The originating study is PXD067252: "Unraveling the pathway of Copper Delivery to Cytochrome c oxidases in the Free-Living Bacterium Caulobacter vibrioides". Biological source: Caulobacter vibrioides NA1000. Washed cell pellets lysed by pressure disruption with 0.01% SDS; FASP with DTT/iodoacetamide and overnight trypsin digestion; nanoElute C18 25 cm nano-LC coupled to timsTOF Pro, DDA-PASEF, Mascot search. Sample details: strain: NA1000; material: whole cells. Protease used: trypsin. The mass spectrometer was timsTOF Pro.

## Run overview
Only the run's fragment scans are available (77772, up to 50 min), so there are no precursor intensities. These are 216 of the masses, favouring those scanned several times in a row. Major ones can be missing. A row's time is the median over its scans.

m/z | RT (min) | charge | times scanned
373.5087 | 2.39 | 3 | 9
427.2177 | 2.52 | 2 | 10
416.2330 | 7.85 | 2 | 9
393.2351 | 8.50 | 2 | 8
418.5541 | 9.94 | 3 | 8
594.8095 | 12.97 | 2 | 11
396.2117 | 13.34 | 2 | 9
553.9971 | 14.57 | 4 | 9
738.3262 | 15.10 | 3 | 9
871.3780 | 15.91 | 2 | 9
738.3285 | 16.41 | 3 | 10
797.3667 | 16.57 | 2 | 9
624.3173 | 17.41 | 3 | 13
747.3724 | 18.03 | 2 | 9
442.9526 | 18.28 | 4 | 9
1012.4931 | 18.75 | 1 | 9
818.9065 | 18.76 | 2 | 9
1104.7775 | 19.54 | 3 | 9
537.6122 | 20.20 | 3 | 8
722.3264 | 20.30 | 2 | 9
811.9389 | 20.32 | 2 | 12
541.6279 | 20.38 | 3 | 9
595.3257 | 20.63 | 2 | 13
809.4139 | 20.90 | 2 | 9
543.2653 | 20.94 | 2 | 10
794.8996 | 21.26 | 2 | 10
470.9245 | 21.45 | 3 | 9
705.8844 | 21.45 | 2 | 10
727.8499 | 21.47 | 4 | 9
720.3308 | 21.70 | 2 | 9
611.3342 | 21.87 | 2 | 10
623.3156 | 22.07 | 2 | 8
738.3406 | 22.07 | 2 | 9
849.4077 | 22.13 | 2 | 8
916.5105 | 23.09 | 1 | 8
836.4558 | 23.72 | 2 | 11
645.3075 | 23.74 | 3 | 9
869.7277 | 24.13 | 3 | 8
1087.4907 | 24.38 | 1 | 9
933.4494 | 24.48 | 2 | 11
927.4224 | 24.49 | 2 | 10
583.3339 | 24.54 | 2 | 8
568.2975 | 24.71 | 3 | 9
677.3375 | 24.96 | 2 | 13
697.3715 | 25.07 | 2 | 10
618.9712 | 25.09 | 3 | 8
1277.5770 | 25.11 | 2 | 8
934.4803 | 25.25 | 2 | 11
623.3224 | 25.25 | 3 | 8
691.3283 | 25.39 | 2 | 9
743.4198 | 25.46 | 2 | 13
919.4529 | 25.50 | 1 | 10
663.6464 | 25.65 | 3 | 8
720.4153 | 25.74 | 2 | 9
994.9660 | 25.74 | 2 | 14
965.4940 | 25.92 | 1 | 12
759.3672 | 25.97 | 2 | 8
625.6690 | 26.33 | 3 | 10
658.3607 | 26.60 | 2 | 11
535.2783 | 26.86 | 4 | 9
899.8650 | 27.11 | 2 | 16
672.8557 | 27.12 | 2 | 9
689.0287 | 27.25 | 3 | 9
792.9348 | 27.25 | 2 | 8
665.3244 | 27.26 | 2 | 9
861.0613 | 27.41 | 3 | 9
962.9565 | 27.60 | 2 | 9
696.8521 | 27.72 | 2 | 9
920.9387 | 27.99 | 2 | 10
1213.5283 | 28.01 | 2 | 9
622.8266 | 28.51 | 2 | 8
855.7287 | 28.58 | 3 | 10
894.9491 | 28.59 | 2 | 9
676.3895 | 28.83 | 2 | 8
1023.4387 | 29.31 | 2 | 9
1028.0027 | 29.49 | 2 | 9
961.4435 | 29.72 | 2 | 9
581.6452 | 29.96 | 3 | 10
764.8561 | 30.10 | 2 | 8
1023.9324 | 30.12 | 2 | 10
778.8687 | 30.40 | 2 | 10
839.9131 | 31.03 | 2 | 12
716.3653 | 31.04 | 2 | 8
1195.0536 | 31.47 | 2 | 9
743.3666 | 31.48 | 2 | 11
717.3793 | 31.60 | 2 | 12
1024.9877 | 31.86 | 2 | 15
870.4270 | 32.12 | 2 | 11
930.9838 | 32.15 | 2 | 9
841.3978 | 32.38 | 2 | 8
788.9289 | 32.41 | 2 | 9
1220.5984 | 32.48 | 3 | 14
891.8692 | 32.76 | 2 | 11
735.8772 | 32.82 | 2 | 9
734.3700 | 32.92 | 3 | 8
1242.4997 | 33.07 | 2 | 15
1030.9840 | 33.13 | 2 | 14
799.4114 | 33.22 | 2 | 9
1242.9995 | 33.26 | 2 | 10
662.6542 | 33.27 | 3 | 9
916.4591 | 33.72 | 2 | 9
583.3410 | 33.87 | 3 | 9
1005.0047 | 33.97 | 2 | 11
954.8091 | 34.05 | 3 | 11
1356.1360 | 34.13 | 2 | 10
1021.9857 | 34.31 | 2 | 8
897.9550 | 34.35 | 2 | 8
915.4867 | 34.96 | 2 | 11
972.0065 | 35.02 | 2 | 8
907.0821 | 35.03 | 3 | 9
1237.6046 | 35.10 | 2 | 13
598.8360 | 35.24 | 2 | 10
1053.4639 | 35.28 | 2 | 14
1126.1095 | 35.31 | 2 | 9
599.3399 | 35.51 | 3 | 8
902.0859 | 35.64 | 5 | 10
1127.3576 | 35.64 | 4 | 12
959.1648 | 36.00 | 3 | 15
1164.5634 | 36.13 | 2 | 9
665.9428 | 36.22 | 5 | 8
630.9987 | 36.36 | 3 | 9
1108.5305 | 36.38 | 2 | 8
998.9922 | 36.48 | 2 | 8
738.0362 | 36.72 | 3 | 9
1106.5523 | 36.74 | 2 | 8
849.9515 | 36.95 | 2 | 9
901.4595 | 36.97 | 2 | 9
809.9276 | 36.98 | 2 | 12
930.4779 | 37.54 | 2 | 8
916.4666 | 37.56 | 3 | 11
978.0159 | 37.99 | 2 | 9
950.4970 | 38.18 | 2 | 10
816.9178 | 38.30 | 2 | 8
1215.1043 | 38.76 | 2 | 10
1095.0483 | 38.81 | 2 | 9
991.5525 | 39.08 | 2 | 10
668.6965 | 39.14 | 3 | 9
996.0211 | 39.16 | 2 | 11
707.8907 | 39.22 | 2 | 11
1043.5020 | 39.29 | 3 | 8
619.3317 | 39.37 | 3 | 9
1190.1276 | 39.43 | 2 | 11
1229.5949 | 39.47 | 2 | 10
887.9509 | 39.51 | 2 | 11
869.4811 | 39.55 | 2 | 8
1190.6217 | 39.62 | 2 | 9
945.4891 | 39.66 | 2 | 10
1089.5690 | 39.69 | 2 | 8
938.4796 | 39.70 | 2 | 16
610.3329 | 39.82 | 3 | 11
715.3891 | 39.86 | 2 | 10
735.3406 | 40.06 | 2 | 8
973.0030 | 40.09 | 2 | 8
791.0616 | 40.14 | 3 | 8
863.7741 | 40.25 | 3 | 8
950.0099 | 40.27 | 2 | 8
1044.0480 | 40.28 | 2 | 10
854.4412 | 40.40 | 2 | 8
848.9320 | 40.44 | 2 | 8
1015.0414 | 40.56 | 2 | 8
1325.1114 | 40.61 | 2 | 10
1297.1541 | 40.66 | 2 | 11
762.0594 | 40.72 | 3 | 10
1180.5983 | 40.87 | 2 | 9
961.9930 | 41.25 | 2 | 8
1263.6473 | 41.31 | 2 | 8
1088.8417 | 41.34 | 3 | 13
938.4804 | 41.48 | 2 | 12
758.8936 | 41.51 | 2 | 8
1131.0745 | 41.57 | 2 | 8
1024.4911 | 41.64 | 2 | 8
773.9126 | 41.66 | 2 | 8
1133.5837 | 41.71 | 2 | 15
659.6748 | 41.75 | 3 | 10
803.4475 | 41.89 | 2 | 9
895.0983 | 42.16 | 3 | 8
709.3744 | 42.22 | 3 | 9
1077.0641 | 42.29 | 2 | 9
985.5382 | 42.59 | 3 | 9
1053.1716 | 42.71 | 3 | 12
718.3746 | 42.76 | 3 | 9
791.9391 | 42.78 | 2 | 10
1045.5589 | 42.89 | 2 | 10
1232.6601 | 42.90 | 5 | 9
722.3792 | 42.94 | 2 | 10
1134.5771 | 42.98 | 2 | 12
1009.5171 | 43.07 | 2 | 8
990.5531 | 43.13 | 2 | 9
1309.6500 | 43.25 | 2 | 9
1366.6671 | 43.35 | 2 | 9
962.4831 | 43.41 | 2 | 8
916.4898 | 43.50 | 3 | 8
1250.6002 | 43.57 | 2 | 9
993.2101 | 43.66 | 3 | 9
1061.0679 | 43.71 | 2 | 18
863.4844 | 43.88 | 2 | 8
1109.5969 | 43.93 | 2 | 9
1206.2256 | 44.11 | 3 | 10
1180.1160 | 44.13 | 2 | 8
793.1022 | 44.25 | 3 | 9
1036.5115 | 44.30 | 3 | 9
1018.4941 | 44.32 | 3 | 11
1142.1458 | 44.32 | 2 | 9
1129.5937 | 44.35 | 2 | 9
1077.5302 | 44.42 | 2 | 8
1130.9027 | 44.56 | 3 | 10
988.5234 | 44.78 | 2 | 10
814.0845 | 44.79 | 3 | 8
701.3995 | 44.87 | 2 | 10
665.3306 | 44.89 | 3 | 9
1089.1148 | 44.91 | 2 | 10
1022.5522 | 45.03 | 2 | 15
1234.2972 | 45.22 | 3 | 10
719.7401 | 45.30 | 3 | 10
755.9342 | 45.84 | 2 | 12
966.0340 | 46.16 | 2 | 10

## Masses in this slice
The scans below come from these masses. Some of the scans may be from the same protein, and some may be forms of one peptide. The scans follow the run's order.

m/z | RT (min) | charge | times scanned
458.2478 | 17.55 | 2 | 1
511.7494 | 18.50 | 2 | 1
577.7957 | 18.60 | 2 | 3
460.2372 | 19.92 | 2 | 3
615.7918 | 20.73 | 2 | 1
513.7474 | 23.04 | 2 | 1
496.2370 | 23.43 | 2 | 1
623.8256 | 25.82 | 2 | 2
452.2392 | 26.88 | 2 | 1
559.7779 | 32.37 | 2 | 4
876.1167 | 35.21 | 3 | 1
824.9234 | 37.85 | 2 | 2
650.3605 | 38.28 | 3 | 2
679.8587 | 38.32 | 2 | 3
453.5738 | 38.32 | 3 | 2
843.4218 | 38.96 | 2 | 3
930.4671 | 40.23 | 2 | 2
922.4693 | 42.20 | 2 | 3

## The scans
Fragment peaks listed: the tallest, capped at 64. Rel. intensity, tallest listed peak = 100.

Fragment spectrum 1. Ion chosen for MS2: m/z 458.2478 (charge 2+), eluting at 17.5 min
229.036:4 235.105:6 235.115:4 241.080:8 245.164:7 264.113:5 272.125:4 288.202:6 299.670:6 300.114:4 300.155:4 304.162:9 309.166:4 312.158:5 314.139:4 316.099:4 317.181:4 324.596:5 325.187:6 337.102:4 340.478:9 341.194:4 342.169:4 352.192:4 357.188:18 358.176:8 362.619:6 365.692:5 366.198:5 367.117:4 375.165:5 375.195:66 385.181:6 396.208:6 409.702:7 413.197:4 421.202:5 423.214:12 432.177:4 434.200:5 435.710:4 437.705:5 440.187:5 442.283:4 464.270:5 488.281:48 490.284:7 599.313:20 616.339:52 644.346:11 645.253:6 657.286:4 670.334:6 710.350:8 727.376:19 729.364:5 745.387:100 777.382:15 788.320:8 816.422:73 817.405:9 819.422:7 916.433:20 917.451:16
Likeliest peptide: VAEQLAER [99%]
Protein: Poly(A) polymerase/tRNA-nucleotidyltransferase (CCNA_00413, A0A0H3C6S6)
Annotated peaks:
745.387	y6
816.422	y7
375.195	y3
616.339	y5
488.281	y4
599.313	y5-NH3
727.376	y6-H2O
357.188	y3-H2O
304.162	y2
358.176	y3-NH3
299.670	y5-H2O++
300.155	b3

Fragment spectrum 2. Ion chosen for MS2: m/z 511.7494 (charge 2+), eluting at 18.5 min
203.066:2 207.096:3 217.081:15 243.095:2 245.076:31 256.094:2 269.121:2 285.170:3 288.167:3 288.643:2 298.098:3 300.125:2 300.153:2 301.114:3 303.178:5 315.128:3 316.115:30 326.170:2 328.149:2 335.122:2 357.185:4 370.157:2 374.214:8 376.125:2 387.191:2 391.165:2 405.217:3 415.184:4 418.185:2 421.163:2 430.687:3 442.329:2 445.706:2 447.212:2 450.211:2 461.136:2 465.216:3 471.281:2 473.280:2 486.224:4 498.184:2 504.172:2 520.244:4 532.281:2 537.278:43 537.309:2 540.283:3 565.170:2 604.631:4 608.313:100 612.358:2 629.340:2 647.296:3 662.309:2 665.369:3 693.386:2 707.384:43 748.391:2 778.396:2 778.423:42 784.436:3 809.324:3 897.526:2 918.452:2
Likeliest peptide: DEAVAYAQR [99%]
Protein: Electron transport complex I subunit, NADH-ubiquinone oxidoreductase (CCNA_01453, A0A0H3C847)
Annotated peaks:
608.313	y5
537.278	y4
707.384	y6
778.423	y7
245.076	b2
316.115	b3
217.081	a2
374.214	y3
303.178	y2
520.244	y4-NH3
357.185	y3-NH3
486.224	b5
415.184	b4
405.217	int AVAY
285.170	y2-H2O
298.098	b3-H2O

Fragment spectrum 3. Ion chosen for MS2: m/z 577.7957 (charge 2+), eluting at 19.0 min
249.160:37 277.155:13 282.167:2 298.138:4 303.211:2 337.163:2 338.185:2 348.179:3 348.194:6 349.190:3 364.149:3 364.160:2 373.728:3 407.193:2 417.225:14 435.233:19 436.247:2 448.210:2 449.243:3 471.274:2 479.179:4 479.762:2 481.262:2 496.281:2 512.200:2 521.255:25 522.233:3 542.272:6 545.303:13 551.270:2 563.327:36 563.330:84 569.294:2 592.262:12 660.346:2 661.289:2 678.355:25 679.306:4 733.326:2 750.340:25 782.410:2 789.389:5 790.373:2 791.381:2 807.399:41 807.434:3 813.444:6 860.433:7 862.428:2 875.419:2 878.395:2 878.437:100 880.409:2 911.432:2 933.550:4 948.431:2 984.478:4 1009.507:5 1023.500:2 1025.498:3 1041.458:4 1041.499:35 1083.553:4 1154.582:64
Likeliest peptide: IYAEDPYRK [99%]
Protein: propionyl-CoA carboxylase (CCNA_02261, A0A0H3CA85)
Annotated peaks:
878.437	y7
563.330	y4
1154.582	prec
807.399	y6
249.160	a2
1041.499	y8
678.355	y5
521.255	y8++
417.225	int PYR
277.155	b2
592.262	b5
860.433	y7-H2O
348.194	b3
789.389	y6-H2O
479.179	int YAED
364.149	int YAE
282.167	y4++
790.373	y6-NH3
1023.500	y8-H2O
303.211	y2
660.346	y5-H2O

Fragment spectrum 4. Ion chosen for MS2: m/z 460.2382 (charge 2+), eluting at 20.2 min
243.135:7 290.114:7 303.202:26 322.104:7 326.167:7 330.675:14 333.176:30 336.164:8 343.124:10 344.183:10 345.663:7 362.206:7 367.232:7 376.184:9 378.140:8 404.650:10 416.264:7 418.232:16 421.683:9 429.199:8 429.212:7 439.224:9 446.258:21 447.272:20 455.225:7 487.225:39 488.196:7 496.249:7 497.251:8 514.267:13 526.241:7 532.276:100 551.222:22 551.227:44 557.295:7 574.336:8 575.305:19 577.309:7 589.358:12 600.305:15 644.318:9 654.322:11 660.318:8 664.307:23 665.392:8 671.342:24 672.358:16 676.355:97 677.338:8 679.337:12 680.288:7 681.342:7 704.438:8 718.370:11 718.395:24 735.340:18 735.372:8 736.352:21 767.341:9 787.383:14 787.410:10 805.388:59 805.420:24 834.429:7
Likeliest peptide: LAAIDGM[Oxidation]GR [45%]; alternatively IAAIDGM[Oxidation]GR [45%]
I/L variants: identical fragment masses.
Protein: propionyl-CoA carboxylase (CCNA_02261, A0A0H3CA85)
Annotated peaks (first sequence):
487.225	y5-CH4SO
671.342	y7-CH4SO
664.307	y6
551.222	y5
735.340	y7
600.305	y6-CH4SO
Apparently also in the isolation window: LETEIADK/2 at m/z 459.74, with b2 243.135, y3 333.176, b3 344.183, y4 446.258, y5 575.305, y6 676.355

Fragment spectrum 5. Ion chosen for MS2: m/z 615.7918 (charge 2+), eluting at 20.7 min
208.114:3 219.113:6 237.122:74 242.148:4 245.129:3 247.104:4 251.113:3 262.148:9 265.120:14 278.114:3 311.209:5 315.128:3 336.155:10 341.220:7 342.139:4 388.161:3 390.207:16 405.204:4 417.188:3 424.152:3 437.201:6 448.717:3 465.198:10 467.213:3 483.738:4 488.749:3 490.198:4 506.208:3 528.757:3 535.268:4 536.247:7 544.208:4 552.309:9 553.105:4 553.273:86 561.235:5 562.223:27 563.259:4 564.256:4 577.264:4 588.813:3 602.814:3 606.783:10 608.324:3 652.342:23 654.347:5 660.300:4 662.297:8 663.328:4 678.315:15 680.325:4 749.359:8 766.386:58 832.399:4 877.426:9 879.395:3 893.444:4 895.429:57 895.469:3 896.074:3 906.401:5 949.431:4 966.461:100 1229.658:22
Likeliest peptide: TYAENVYQSR [99%]
Protein: Organic solvent resistance transport system Ttg2D protein (CCNA_03807, A0A0H3CD94)
Annotated peaks:
966.461	y8
553.273	y4
237.122	a2
766.386	y6
895.429	y7
562.223	b5-NH3
652.342	y5
390.207	y3
678.315	b6
265.120	b2
465.198	b4
336.155	b3
606.783	prec-H2O++
262.148	y2
877.426	y7-H2O
749.359	y6-NH3
536.247	y4-NH3
437.201	a4
561.235	b5-H2O
535.268	y4-H2O
483.738	y8++
247.104	b2-H2O
949.431	y8-NH3
660.300	b6-H2O
315.128	int AEN
245.129	y2-NH3

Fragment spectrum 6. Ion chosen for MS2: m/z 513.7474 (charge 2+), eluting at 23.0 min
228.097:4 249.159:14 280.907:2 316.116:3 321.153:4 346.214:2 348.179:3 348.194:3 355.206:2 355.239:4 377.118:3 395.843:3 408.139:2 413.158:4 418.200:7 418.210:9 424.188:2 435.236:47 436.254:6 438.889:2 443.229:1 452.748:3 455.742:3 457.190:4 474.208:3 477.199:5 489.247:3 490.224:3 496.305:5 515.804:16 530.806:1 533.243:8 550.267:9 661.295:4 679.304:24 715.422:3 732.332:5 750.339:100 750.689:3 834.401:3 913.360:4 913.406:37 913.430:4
Compared with scan 3, this peptide measures about 128.10 Da lighter. Shared peaks include scan 3's b3. Shifted by that mass: scan 3's y4 to 435.236 (y3 here), y5 to 550.267 (y4 here), y6 to 679.304 (y5 here), y7 to 750.339 (y6 here), y8 to 913.406 (y7 here).
Likeliest peptide: IYAEDPYR [99%]
Protein: propionyl-CoA carboxylase (CCNA_02261, A0A0H3CA85)
Annotated peaks:
750.339	y6
435.236	y3
913.406	y7
679.304	y5
249.159	a2
418.210	y3-NH3
550.267	y4
533.243	y4-NH3
732.332	y6-H2O
321.153	y2-NH3
661.295	y5-H2O
316.116	int AED
348.194	b3

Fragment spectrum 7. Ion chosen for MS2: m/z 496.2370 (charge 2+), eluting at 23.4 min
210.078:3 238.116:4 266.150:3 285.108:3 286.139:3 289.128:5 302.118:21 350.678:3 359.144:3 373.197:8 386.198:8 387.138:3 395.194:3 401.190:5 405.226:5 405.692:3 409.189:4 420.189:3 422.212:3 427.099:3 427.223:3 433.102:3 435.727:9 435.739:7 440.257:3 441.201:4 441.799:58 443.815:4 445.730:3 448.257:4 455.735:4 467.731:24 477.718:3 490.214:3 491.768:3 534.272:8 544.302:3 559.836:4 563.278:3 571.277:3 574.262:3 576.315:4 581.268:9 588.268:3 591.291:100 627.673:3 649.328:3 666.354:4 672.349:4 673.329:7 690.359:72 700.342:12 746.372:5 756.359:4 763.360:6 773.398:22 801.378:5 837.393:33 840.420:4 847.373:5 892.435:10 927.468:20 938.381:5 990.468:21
Likeliest peptide: GPM[Oxidation]VGEVMR [99%]
Protein: Poly(A) polymerase/tRNA-nucleotidyltransferase (CCNA_00413, A0A0H3C6S6)
Annotated peaks:
591.291	y5
690.359	y6
837.393	y7
467.731	y8++
773.398	y7-CH4SO
302.118	b3
435.727	y8-CH4SO++
534.272	y4
673.329	y6-NH3
405.226	y3
289.128	y2-NH3
401.190	b4
672.349	y6-H2O
574.262	y5-NH3
286.139	int VGE

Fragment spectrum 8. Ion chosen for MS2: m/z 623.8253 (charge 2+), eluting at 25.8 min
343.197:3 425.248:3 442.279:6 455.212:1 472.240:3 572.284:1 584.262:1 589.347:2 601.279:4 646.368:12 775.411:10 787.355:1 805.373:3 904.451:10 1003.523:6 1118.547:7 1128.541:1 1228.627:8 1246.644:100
Likeliest peptide: KDVEEGFPAVR [99%]
Protein: propionyl-CoA carboxylase (CCNA_02261, A0A0H3CA85)
Annotated peaks:
1246.644	prec
646.368	y6
904.451	y8
775.411	y7
1118.547	y10
1003.523	y9
442.279	y4
601.279	b5
805.373	b7
343.197	b3
425.248	y4-NH3
472.240	b4
589.347	y5
455.212	b4-NH3
584.262	b5-NH3
787.355	b7-H2O

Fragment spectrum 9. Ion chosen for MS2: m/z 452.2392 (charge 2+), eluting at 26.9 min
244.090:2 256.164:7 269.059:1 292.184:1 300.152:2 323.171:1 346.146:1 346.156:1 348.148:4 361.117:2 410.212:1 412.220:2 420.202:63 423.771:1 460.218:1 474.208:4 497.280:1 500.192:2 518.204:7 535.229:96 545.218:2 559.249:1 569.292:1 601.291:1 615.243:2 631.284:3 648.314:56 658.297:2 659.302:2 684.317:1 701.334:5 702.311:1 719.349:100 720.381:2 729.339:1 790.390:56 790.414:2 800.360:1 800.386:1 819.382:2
Likeliest peptide: LAAIDGMGR [50%]; alternatively IAAIDGMGR [50%]
I/L variants: identical fragment masses.
Protein: propionyl-CoA carboxylase (CCNA_02261, A0A0H3CA85)
Annotated peaks (first sequence):
719.349	y7
535.229	y5
420.202	y4
648.314	y6
790.390	y8
518.204	y5-NH3
256.164	b3
701.334	y7-H2O
631.284	y6-NH3
361.117	int DGMG
346.156	y3-NH3

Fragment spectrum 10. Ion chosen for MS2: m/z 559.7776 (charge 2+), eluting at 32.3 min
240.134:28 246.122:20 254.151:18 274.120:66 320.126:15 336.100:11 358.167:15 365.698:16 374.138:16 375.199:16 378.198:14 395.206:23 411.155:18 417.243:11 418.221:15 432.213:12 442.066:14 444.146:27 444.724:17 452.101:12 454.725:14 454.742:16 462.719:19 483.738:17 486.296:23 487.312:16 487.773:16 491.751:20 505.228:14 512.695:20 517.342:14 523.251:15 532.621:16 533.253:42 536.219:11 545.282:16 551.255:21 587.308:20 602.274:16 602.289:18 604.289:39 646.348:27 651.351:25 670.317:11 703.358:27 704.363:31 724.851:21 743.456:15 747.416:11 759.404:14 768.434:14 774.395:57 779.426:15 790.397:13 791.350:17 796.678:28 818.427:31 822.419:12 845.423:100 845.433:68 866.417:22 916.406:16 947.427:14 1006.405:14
Likeliest peptide: LC[Carbamidomethyl]AAVADWGR [99%]
Protein: Aminoglycoside N(6')-acetyltransferase type 1 (CCNA_03676, A0A0H3CDQ7)
Annotated peaks:
845.423	y8
274.120	b2
774.395	y7
533.253	y4
604.289	y5
703.358	y6
551.255	prec-NH3++
418.221	y3

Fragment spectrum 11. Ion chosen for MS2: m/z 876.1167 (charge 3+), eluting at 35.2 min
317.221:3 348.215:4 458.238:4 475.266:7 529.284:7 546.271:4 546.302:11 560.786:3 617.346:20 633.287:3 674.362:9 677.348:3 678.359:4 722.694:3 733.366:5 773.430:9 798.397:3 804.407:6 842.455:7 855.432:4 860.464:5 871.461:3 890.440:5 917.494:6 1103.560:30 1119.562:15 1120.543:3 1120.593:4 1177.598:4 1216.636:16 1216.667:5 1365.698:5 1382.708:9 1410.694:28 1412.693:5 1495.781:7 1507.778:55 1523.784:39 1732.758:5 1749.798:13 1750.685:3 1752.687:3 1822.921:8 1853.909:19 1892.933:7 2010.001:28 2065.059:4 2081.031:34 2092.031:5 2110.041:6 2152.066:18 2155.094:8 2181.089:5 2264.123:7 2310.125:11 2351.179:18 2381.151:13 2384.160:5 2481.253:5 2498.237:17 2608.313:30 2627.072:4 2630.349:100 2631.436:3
Likeliest peptide: KFAQAAGVSC[Carbamidomethyl]VPGHIGEIADTAEAVK [99%]
Protein: propionyl-CoA carboxylase (CCNA_02261, A0A0H3CA85)
Annotated peaks:
1507.778	y15
1523.784	b15
2081.031	y21
1103.560	y11
2010.001	y20
1410.694	b14
617.346	b6
1853.909	y18
2152.066	y22
2351.179	y24
2498.237	y25
1119.562	b11
2381.151	b24
546.302	b5
2310.125	b23
773.430	b8
674.362	b7
1382.708	a14
1822.921	b18
529.284	b5-NH3
475.266	b4
842.455	b9-H2O
1495.781	a15
804.407	y8
917.494	y9
2110.041	b21
2092.031	b21-H2O
2181.089	b22
733.366	y7
860.464	b9
458.238	b4-NH3
855.432	b17++
317.221	y3
677.348	y13++

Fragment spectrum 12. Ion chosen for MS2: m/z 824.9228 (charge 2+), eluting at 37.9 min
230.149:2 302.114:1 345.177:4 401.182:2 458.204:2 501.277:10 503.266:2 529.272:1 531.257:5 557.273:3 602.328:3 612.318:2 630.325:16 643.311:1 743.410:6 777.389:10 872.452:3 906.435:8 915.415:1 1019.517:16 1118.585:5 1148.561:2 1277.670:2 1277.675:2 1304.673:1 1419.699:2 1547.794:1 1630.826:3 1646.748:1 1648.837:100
Likeliest peptide: TKDWVLEFEPASAR [99%]
Protein: Electron transport complex I subunit, NADH-ubiquinone oxidoreductase (CCNA_01453, A0A0H3C847)
Annotated peaks:
1648.837	prec
1019.517	b8
630.325	b5
501.277	y5
777.389	y7
906.435	y8
743.410	b6
1118.585	y10
531.257	b4
345.177	b3
872.452	b7
602.328	a5
401.182	int DWV
1148.561	b9
230.149	b2
612.318	b5-H2O
1419.699	y12
1304.673	y11
302.114	int DW
1547.794	y13

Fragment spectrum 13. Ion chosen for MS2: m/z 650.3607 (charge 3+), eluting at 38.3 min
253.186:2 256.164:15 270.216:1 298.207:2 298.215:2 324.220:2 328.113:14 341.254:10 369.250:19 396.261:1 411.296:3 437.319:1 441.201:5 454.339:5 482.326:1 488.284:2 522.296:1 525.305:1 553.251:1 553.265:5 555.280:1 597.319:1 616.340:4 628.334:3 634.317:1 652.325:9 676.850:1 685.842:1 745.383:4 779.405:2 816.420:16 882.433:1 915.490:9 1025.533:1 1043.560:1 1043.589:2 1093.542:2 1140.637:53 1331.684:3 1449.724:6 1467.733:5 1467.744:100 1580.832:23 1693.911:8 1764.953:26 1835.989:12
Compared with scan 1, the neutral mass is about 1033.58 Da heavier. Shared peaks include that scan's y4, y5, y6 and y7.
Likeliest peptide: LAALIPDDPKVAEQLAER [99%]
Protein: Poly(A) polymerase/tRNA-nucleotidyltransferase (CCNA_00413, A0A0H3C6S6)
Annotated peaks:
1467.744	y13
1140.637	y10
1764.953	y16
1580.832	y14
369.250	b4
816.420	y7
256.164	b3
328.113	int PDD
1835.989	y17
341.254	a4
915.490	y8
652.325	int PDDPKV
1693.911	y15
1449.724	y13-H2O
553.265	int PDDPK
441.201	int IPDD
616.340	y5
745.383	y6
628.334	y11++
1043.589	y9
488.284	y4
396.261	int PKVA
525.305	int PKVAE
685.842	y12++
522.296	y9++
676.850	y12-H2O++

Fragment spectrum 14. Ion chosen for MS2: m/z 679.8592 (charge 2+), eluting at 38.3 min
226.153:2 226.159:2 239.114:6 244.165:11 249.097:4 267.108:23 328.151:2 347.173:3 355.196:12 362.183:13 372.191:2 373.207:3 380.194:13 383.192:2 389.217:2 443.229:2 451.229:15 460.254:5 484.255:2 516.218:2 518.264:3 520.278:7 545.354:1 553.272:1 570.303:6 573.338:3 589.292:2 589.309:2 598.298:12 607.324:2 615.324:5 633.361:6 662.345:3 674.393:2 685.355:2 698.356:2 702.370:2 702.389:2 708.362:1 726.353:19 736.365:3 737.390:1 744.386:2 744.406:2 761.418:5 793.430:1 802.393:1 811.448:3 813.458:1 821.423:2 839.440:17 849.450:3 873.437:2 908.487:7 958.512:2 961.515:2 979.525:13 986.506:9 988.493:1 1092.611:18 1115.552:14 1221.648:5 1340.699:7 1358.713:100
Likeliest peptide: HEIAFQLFEPK [99%]
Protein: Electron transport complex I subunit, NADH-ubiquinone oxidoreductase (CCNA_01453, A0A0H3C847)
Annotated peaks:
1358.713	prec
267.108	b2
726.353	b6
1092.611	y9
839.440	b7
451.229	b4
1115.552	b9
380.194	b3
362.183	b3-H2O
979.525	y8
355.196	y3-H2O
598.298	b5
244.165	y2
986.506	b8
908.487	y7
520.278	y4
239.114	a2
570.303	a5
633.361	y5
1221.648	y10
460.254	int IAFQ
761.418	y6
249.097	b2-H2O
347.173	int AFQ
811.448	a7
373.207	y3
698.356	a6
821.423	b7-H2O
744.386	y6-NH3
958.512	a8
389.217	int FQL
226.153	y2-H2O
961.515	y8-H2O

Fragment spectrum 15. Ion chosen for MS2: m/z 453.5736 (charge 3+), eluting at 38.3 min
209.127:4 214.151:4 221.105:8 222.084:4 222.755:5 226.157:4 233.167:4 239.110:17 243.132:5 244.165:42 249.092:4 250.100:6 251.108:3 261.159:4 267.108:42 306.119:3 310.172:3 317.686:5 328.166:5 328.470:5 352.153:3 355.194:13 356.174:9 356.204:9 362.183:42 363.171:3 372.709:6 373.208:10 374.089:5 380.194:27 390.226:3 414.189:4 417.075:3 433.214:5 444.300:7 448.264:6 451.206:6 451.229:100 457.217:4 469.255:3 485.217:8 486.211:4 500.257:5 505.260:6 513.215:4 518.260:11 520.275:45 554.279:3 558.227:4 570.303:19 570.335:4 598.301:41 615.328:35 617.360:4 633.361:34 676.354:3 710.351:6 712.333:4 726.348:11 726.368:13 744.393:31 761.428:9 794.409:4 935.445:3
Same neutral mass as scan 14, at another charge and at about the same time. Shared peaks include that scan's b4, b5, b6, y2, y3, y4, y5 and y6.
Likeliest peptide: HEIAFQLFEPK [99%]
Protein: Electron transport complex I subunit, NADH-ubiquinone oxidoreductase (CCNA_01453, A0A0H3C847)
Annotated peaks:
451.229	b4
520.275	y4
244.165	y2
267.108	b2
362.183	b3-H2O
598.301	b5
633.361	y5
744.393	y6-NH3
380.194	b3
570.303	a5
239.110	a2
355.194	y3-H2O
726.348	b6
518.260	int QLFE
373.208	y3
761.428	y6
243.132	int EI
433.214	b4-H2O
226.157	y2-H2O
233.167	int LF-CO
261.159	int LF

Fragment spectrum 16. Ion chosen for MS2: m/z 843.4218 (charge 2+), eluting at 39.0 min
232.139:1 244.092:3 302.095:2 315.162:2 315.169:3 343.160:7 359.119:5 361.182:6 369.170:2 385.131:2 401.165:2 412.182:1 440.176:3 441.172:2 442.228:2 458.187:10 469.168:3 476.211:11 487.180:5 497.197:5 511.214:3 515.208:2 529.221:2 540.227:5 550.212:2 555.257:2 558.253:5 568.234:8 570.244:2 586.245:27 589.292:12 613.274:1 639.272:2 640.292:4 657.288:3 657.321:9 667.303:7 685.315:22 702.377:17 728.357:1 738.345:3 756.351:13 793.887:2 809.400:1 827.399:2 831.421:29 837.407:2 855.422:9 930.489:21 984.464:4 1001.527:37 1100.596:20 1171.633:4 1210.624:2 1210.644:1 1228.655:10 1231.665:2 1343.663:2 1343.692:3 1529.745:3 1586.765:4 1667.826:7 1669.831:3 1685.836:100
Likeliest peptide: VGGEDGAVAVELLDEGR [99%]
Protein: propionyl-CoA carboxylase (CCNA_02261, A0A0H3CA85)
Annotated peaks:
1685.836	prec
1001.527	y9
831.421	y7
586.245	b7
685.315	b8
930.489	y8
1100.596	y10
702.377	y6
756.351	b9
589.292	y5
476.211	y4
1228.655	y12
458.187	b5
855.422	b10
657.321	a8
568.234	b7-H2O
343.160	b4
667.303	b8-H2O
361.182	y3
497.197	b6-H2O
558.253	a7
359.119	int GGED
1586.765	y16
984.464	b11
1171.633	y11
738.345	b9-H2O
244.092	int GGE
440.176	b5-H2O
1529.745	y15
1343.692	y13
515.208	b6
837.407	b10-H2O
793.887	y16++
1210.624	b13
232.139	y2
728.357	y14-NH3++
1210.644	y12-H2O

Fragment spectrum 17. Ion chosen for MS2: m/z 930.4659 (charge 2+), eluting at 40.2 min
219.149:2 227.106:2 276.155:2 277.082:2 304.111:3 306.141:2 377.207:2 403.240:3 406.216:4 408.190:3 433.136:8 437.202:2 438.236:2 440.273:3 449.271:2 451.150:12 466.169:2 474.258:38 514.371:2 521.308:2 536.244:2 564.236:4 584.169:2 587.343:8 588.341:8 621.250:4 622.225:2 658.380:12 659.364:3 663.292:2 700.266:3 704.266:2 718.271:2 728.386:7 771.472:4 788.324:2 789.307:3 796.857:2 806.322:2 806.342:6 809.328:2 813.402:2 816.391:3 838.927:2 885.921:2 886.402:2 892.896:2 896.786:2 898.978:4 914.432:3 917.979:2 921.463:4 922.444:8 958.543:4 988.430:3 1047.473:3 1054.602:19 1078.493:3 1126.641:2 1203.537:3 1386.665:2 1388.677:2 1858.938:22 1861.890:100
Likeliest peptide: SSEM[Oxidation]IGNAPWIALPETK [99%]
Protein: Poly(A) polymerase/tRNA-nucleotidyltransferase (CCNA_00413, A0A0H3C6S6)
Annotated peaks:
474.258	y4
1054.602	y9
658.380	y6
451.150	b4
433.136	b4-H2O
587.343	y5
806.342	b8
921.463	prec-H2O++
621.250	b6
771.472	y7
564.236	b5
789.307	b8-NH3
304.111	b3
788.324	b8-H2O
377.207	y3
718.271	b7-NH3
536.244	a5
1386.665	b13

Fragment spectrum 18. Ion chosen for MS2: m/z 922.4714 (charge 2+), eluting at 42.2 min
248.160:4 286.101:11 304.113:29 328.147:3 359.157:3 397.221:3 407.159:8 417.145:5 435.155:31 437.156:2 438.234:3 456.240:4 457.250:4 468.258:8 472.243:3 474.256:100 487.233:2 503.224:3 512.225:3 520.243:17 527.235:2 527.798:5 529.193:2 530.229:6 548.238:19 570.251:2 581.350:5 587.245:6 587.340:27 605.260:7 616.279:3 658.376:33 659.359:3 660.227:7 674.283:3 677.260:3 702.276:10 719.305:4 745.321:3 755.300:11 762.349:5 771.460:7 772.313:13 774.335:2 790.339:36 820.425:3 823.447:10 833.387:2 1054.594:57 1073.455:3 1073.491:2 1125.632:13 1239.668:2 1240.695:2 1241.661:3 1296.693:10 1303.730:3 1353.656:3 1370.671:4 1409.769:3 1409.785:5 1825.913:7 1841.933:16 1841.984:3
Compared with scan 17, the neutral mass is about 15.99 Da lighter. Shared peaks include that scan's b3, y4, y5, y6, y7 and y9. Shifted by that mass: scan 17's b4 to 435.155, b5 to 548.238, b6 to 605.260, b8 to 790.339, b13 to 1370.671.
Likeliest peptide: SSEMIGNAPWIALPETK [99%]
Protein: Poly(A) polymerase/tRNA-nucleotidyltransferase (CCNA_00413, A0A0H3C6S6)
Annotated peaks:
474.256	y4
1054.594	y9
790.339	b8
658.376	y6
435.155	b4
304.113	b3
587.340	y5
548.238	b5
520.243	a5
1125.632	y10
286.101	b3-H2O
1296.693	y12
702.276	b7-NH3
407.159	a4
468.258	int APWI
605.260	b6
771.460	y7
587.245	b6-H2O
530.229	b5-H2O
417.145	b4-H2O
762.349	a8
527.798	y9++
1409.785	y13
1370.671	b13
719.305	b7
456.240	y4-H2O
248.160	y2
397.221	int PWI
1353.656	b13-NH3
1239.668	y11

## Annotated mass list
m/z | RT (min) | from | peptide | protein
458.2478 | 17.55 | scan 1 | VAEQLAER | Poly(A) polymerase/tRNA-nucleotidyltransferase (A0A0H3C6S6)
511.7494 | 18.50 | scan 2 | DEAVAYAQR | Electron transport complex I subunit, NADH-ubiquinone oxidoreductase (A0A0H3C847)
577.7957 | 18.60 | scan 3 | IYAEDPYRK | propionyl-CoA carboxylase (A0A0H3CA85)
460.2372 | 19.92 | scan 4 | LAAIDGM[Oxidation]GR (I or L uncertain) | propionyl-CoA carboxylase (A0A0H3CA85)
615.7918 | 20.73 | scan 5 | TYAENVYQSR | Organic solvent resistance transport system Ttg2D protein (A0A0H3CD94)
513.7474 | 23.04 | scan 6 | IYAEDPYR | propionyl-CoA carboxylase (A0A0H3CA85)
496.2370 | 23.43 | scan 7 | GPM[Oxidation]VGEVMR | Poly(A) polymerase/tRNA-nucleotidyltransferase (A0A0H3C6S6)
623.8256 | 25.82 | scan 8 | KDVEEGFPAVR | propionyl-CoA carboxylase (A0A0H3CA85)
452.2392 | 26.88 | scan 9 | LAAIDGMGR (I or L uncertain) | propionyl-CoA carboxylase (A0A0H3CA85)
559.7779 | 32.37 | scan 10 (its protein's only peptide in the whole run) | LC[Carbamidomethyl]AAVADWGR | Aminoglycoside N(6')-acetyltransferase type 1 (A0A0H3CDQ7) (rests on one peptide)
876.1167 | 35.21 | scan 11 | KFAQAAGVSC[Carbamidomethyl]VPGHIGEIADTAEAVK | propionyl-CoA carboxylase (A0A0H3CA85)
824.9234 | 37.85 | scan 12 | TKDWVLEFEPASAR | Electron transport complex I subunit, NADH-ubiquinone oxidoreductase (A0A0H3C847)
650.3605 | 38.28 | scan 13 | LAALIPDDPKVAEQLAER | Poly(A) polymerase/tRNA-nucleotidyltransferase (A0A0H3C6S6)
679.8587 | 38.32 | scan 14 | HEIAFQLFEPK | Electron transport complex I subunit, NADH-ubiquinone oxidoreductase (A0A0H3C847)
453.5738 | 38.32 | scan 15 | HEIAFQLFEPK | Electron transport complex I subunit, NADH-ubiquinone oxidoreductase (A0A0H3C847)
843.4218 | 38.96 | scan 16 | VGGEDGAVAVELLDEGR | propionyl-CoA carboxylase (A0A0H3CA85)
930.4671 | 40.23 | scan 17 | SSEM[Oxidation]IGNAPWIALPETK | Poly(A) polymerase/tRNA-nucleotidyltransferase (A0A0H3C6S6)
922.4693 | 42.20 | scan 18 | SSEMIGNAPWIALPETK | Poly(A) polymerase/tRNA-nucleotidyltransferase (A0A0H3C6S6)

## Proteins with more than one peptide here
- Scans 1, 7, 13, 17 and 18: 4 peptides of Poly(A) polymerase/tRNA-nucleotidyltransferase (CCNA_00413, A0A0H3C6S6). These scans cover residues 2-18, 269-286 and 378-386 of its 417 residues.
- Scans 2, 12, 14 and 15: 3 peptides of Electron transport complex I subunit, NADH-ubiquinone oxidoreductase (CCNA_01453, A0A0H3C847). These scans cover residues 20-33 and 59-78 of its 101 residues.
- Scans 3, 4, 6, 8, 9, 11 and 16: 6 peptides of propionyl-CoA carboxylase (CCNA_02261, A0A0H3CA85). These scans cover residues 121-146, 175-185, 339-347, 406-414 and 514-530 of its 669 residues.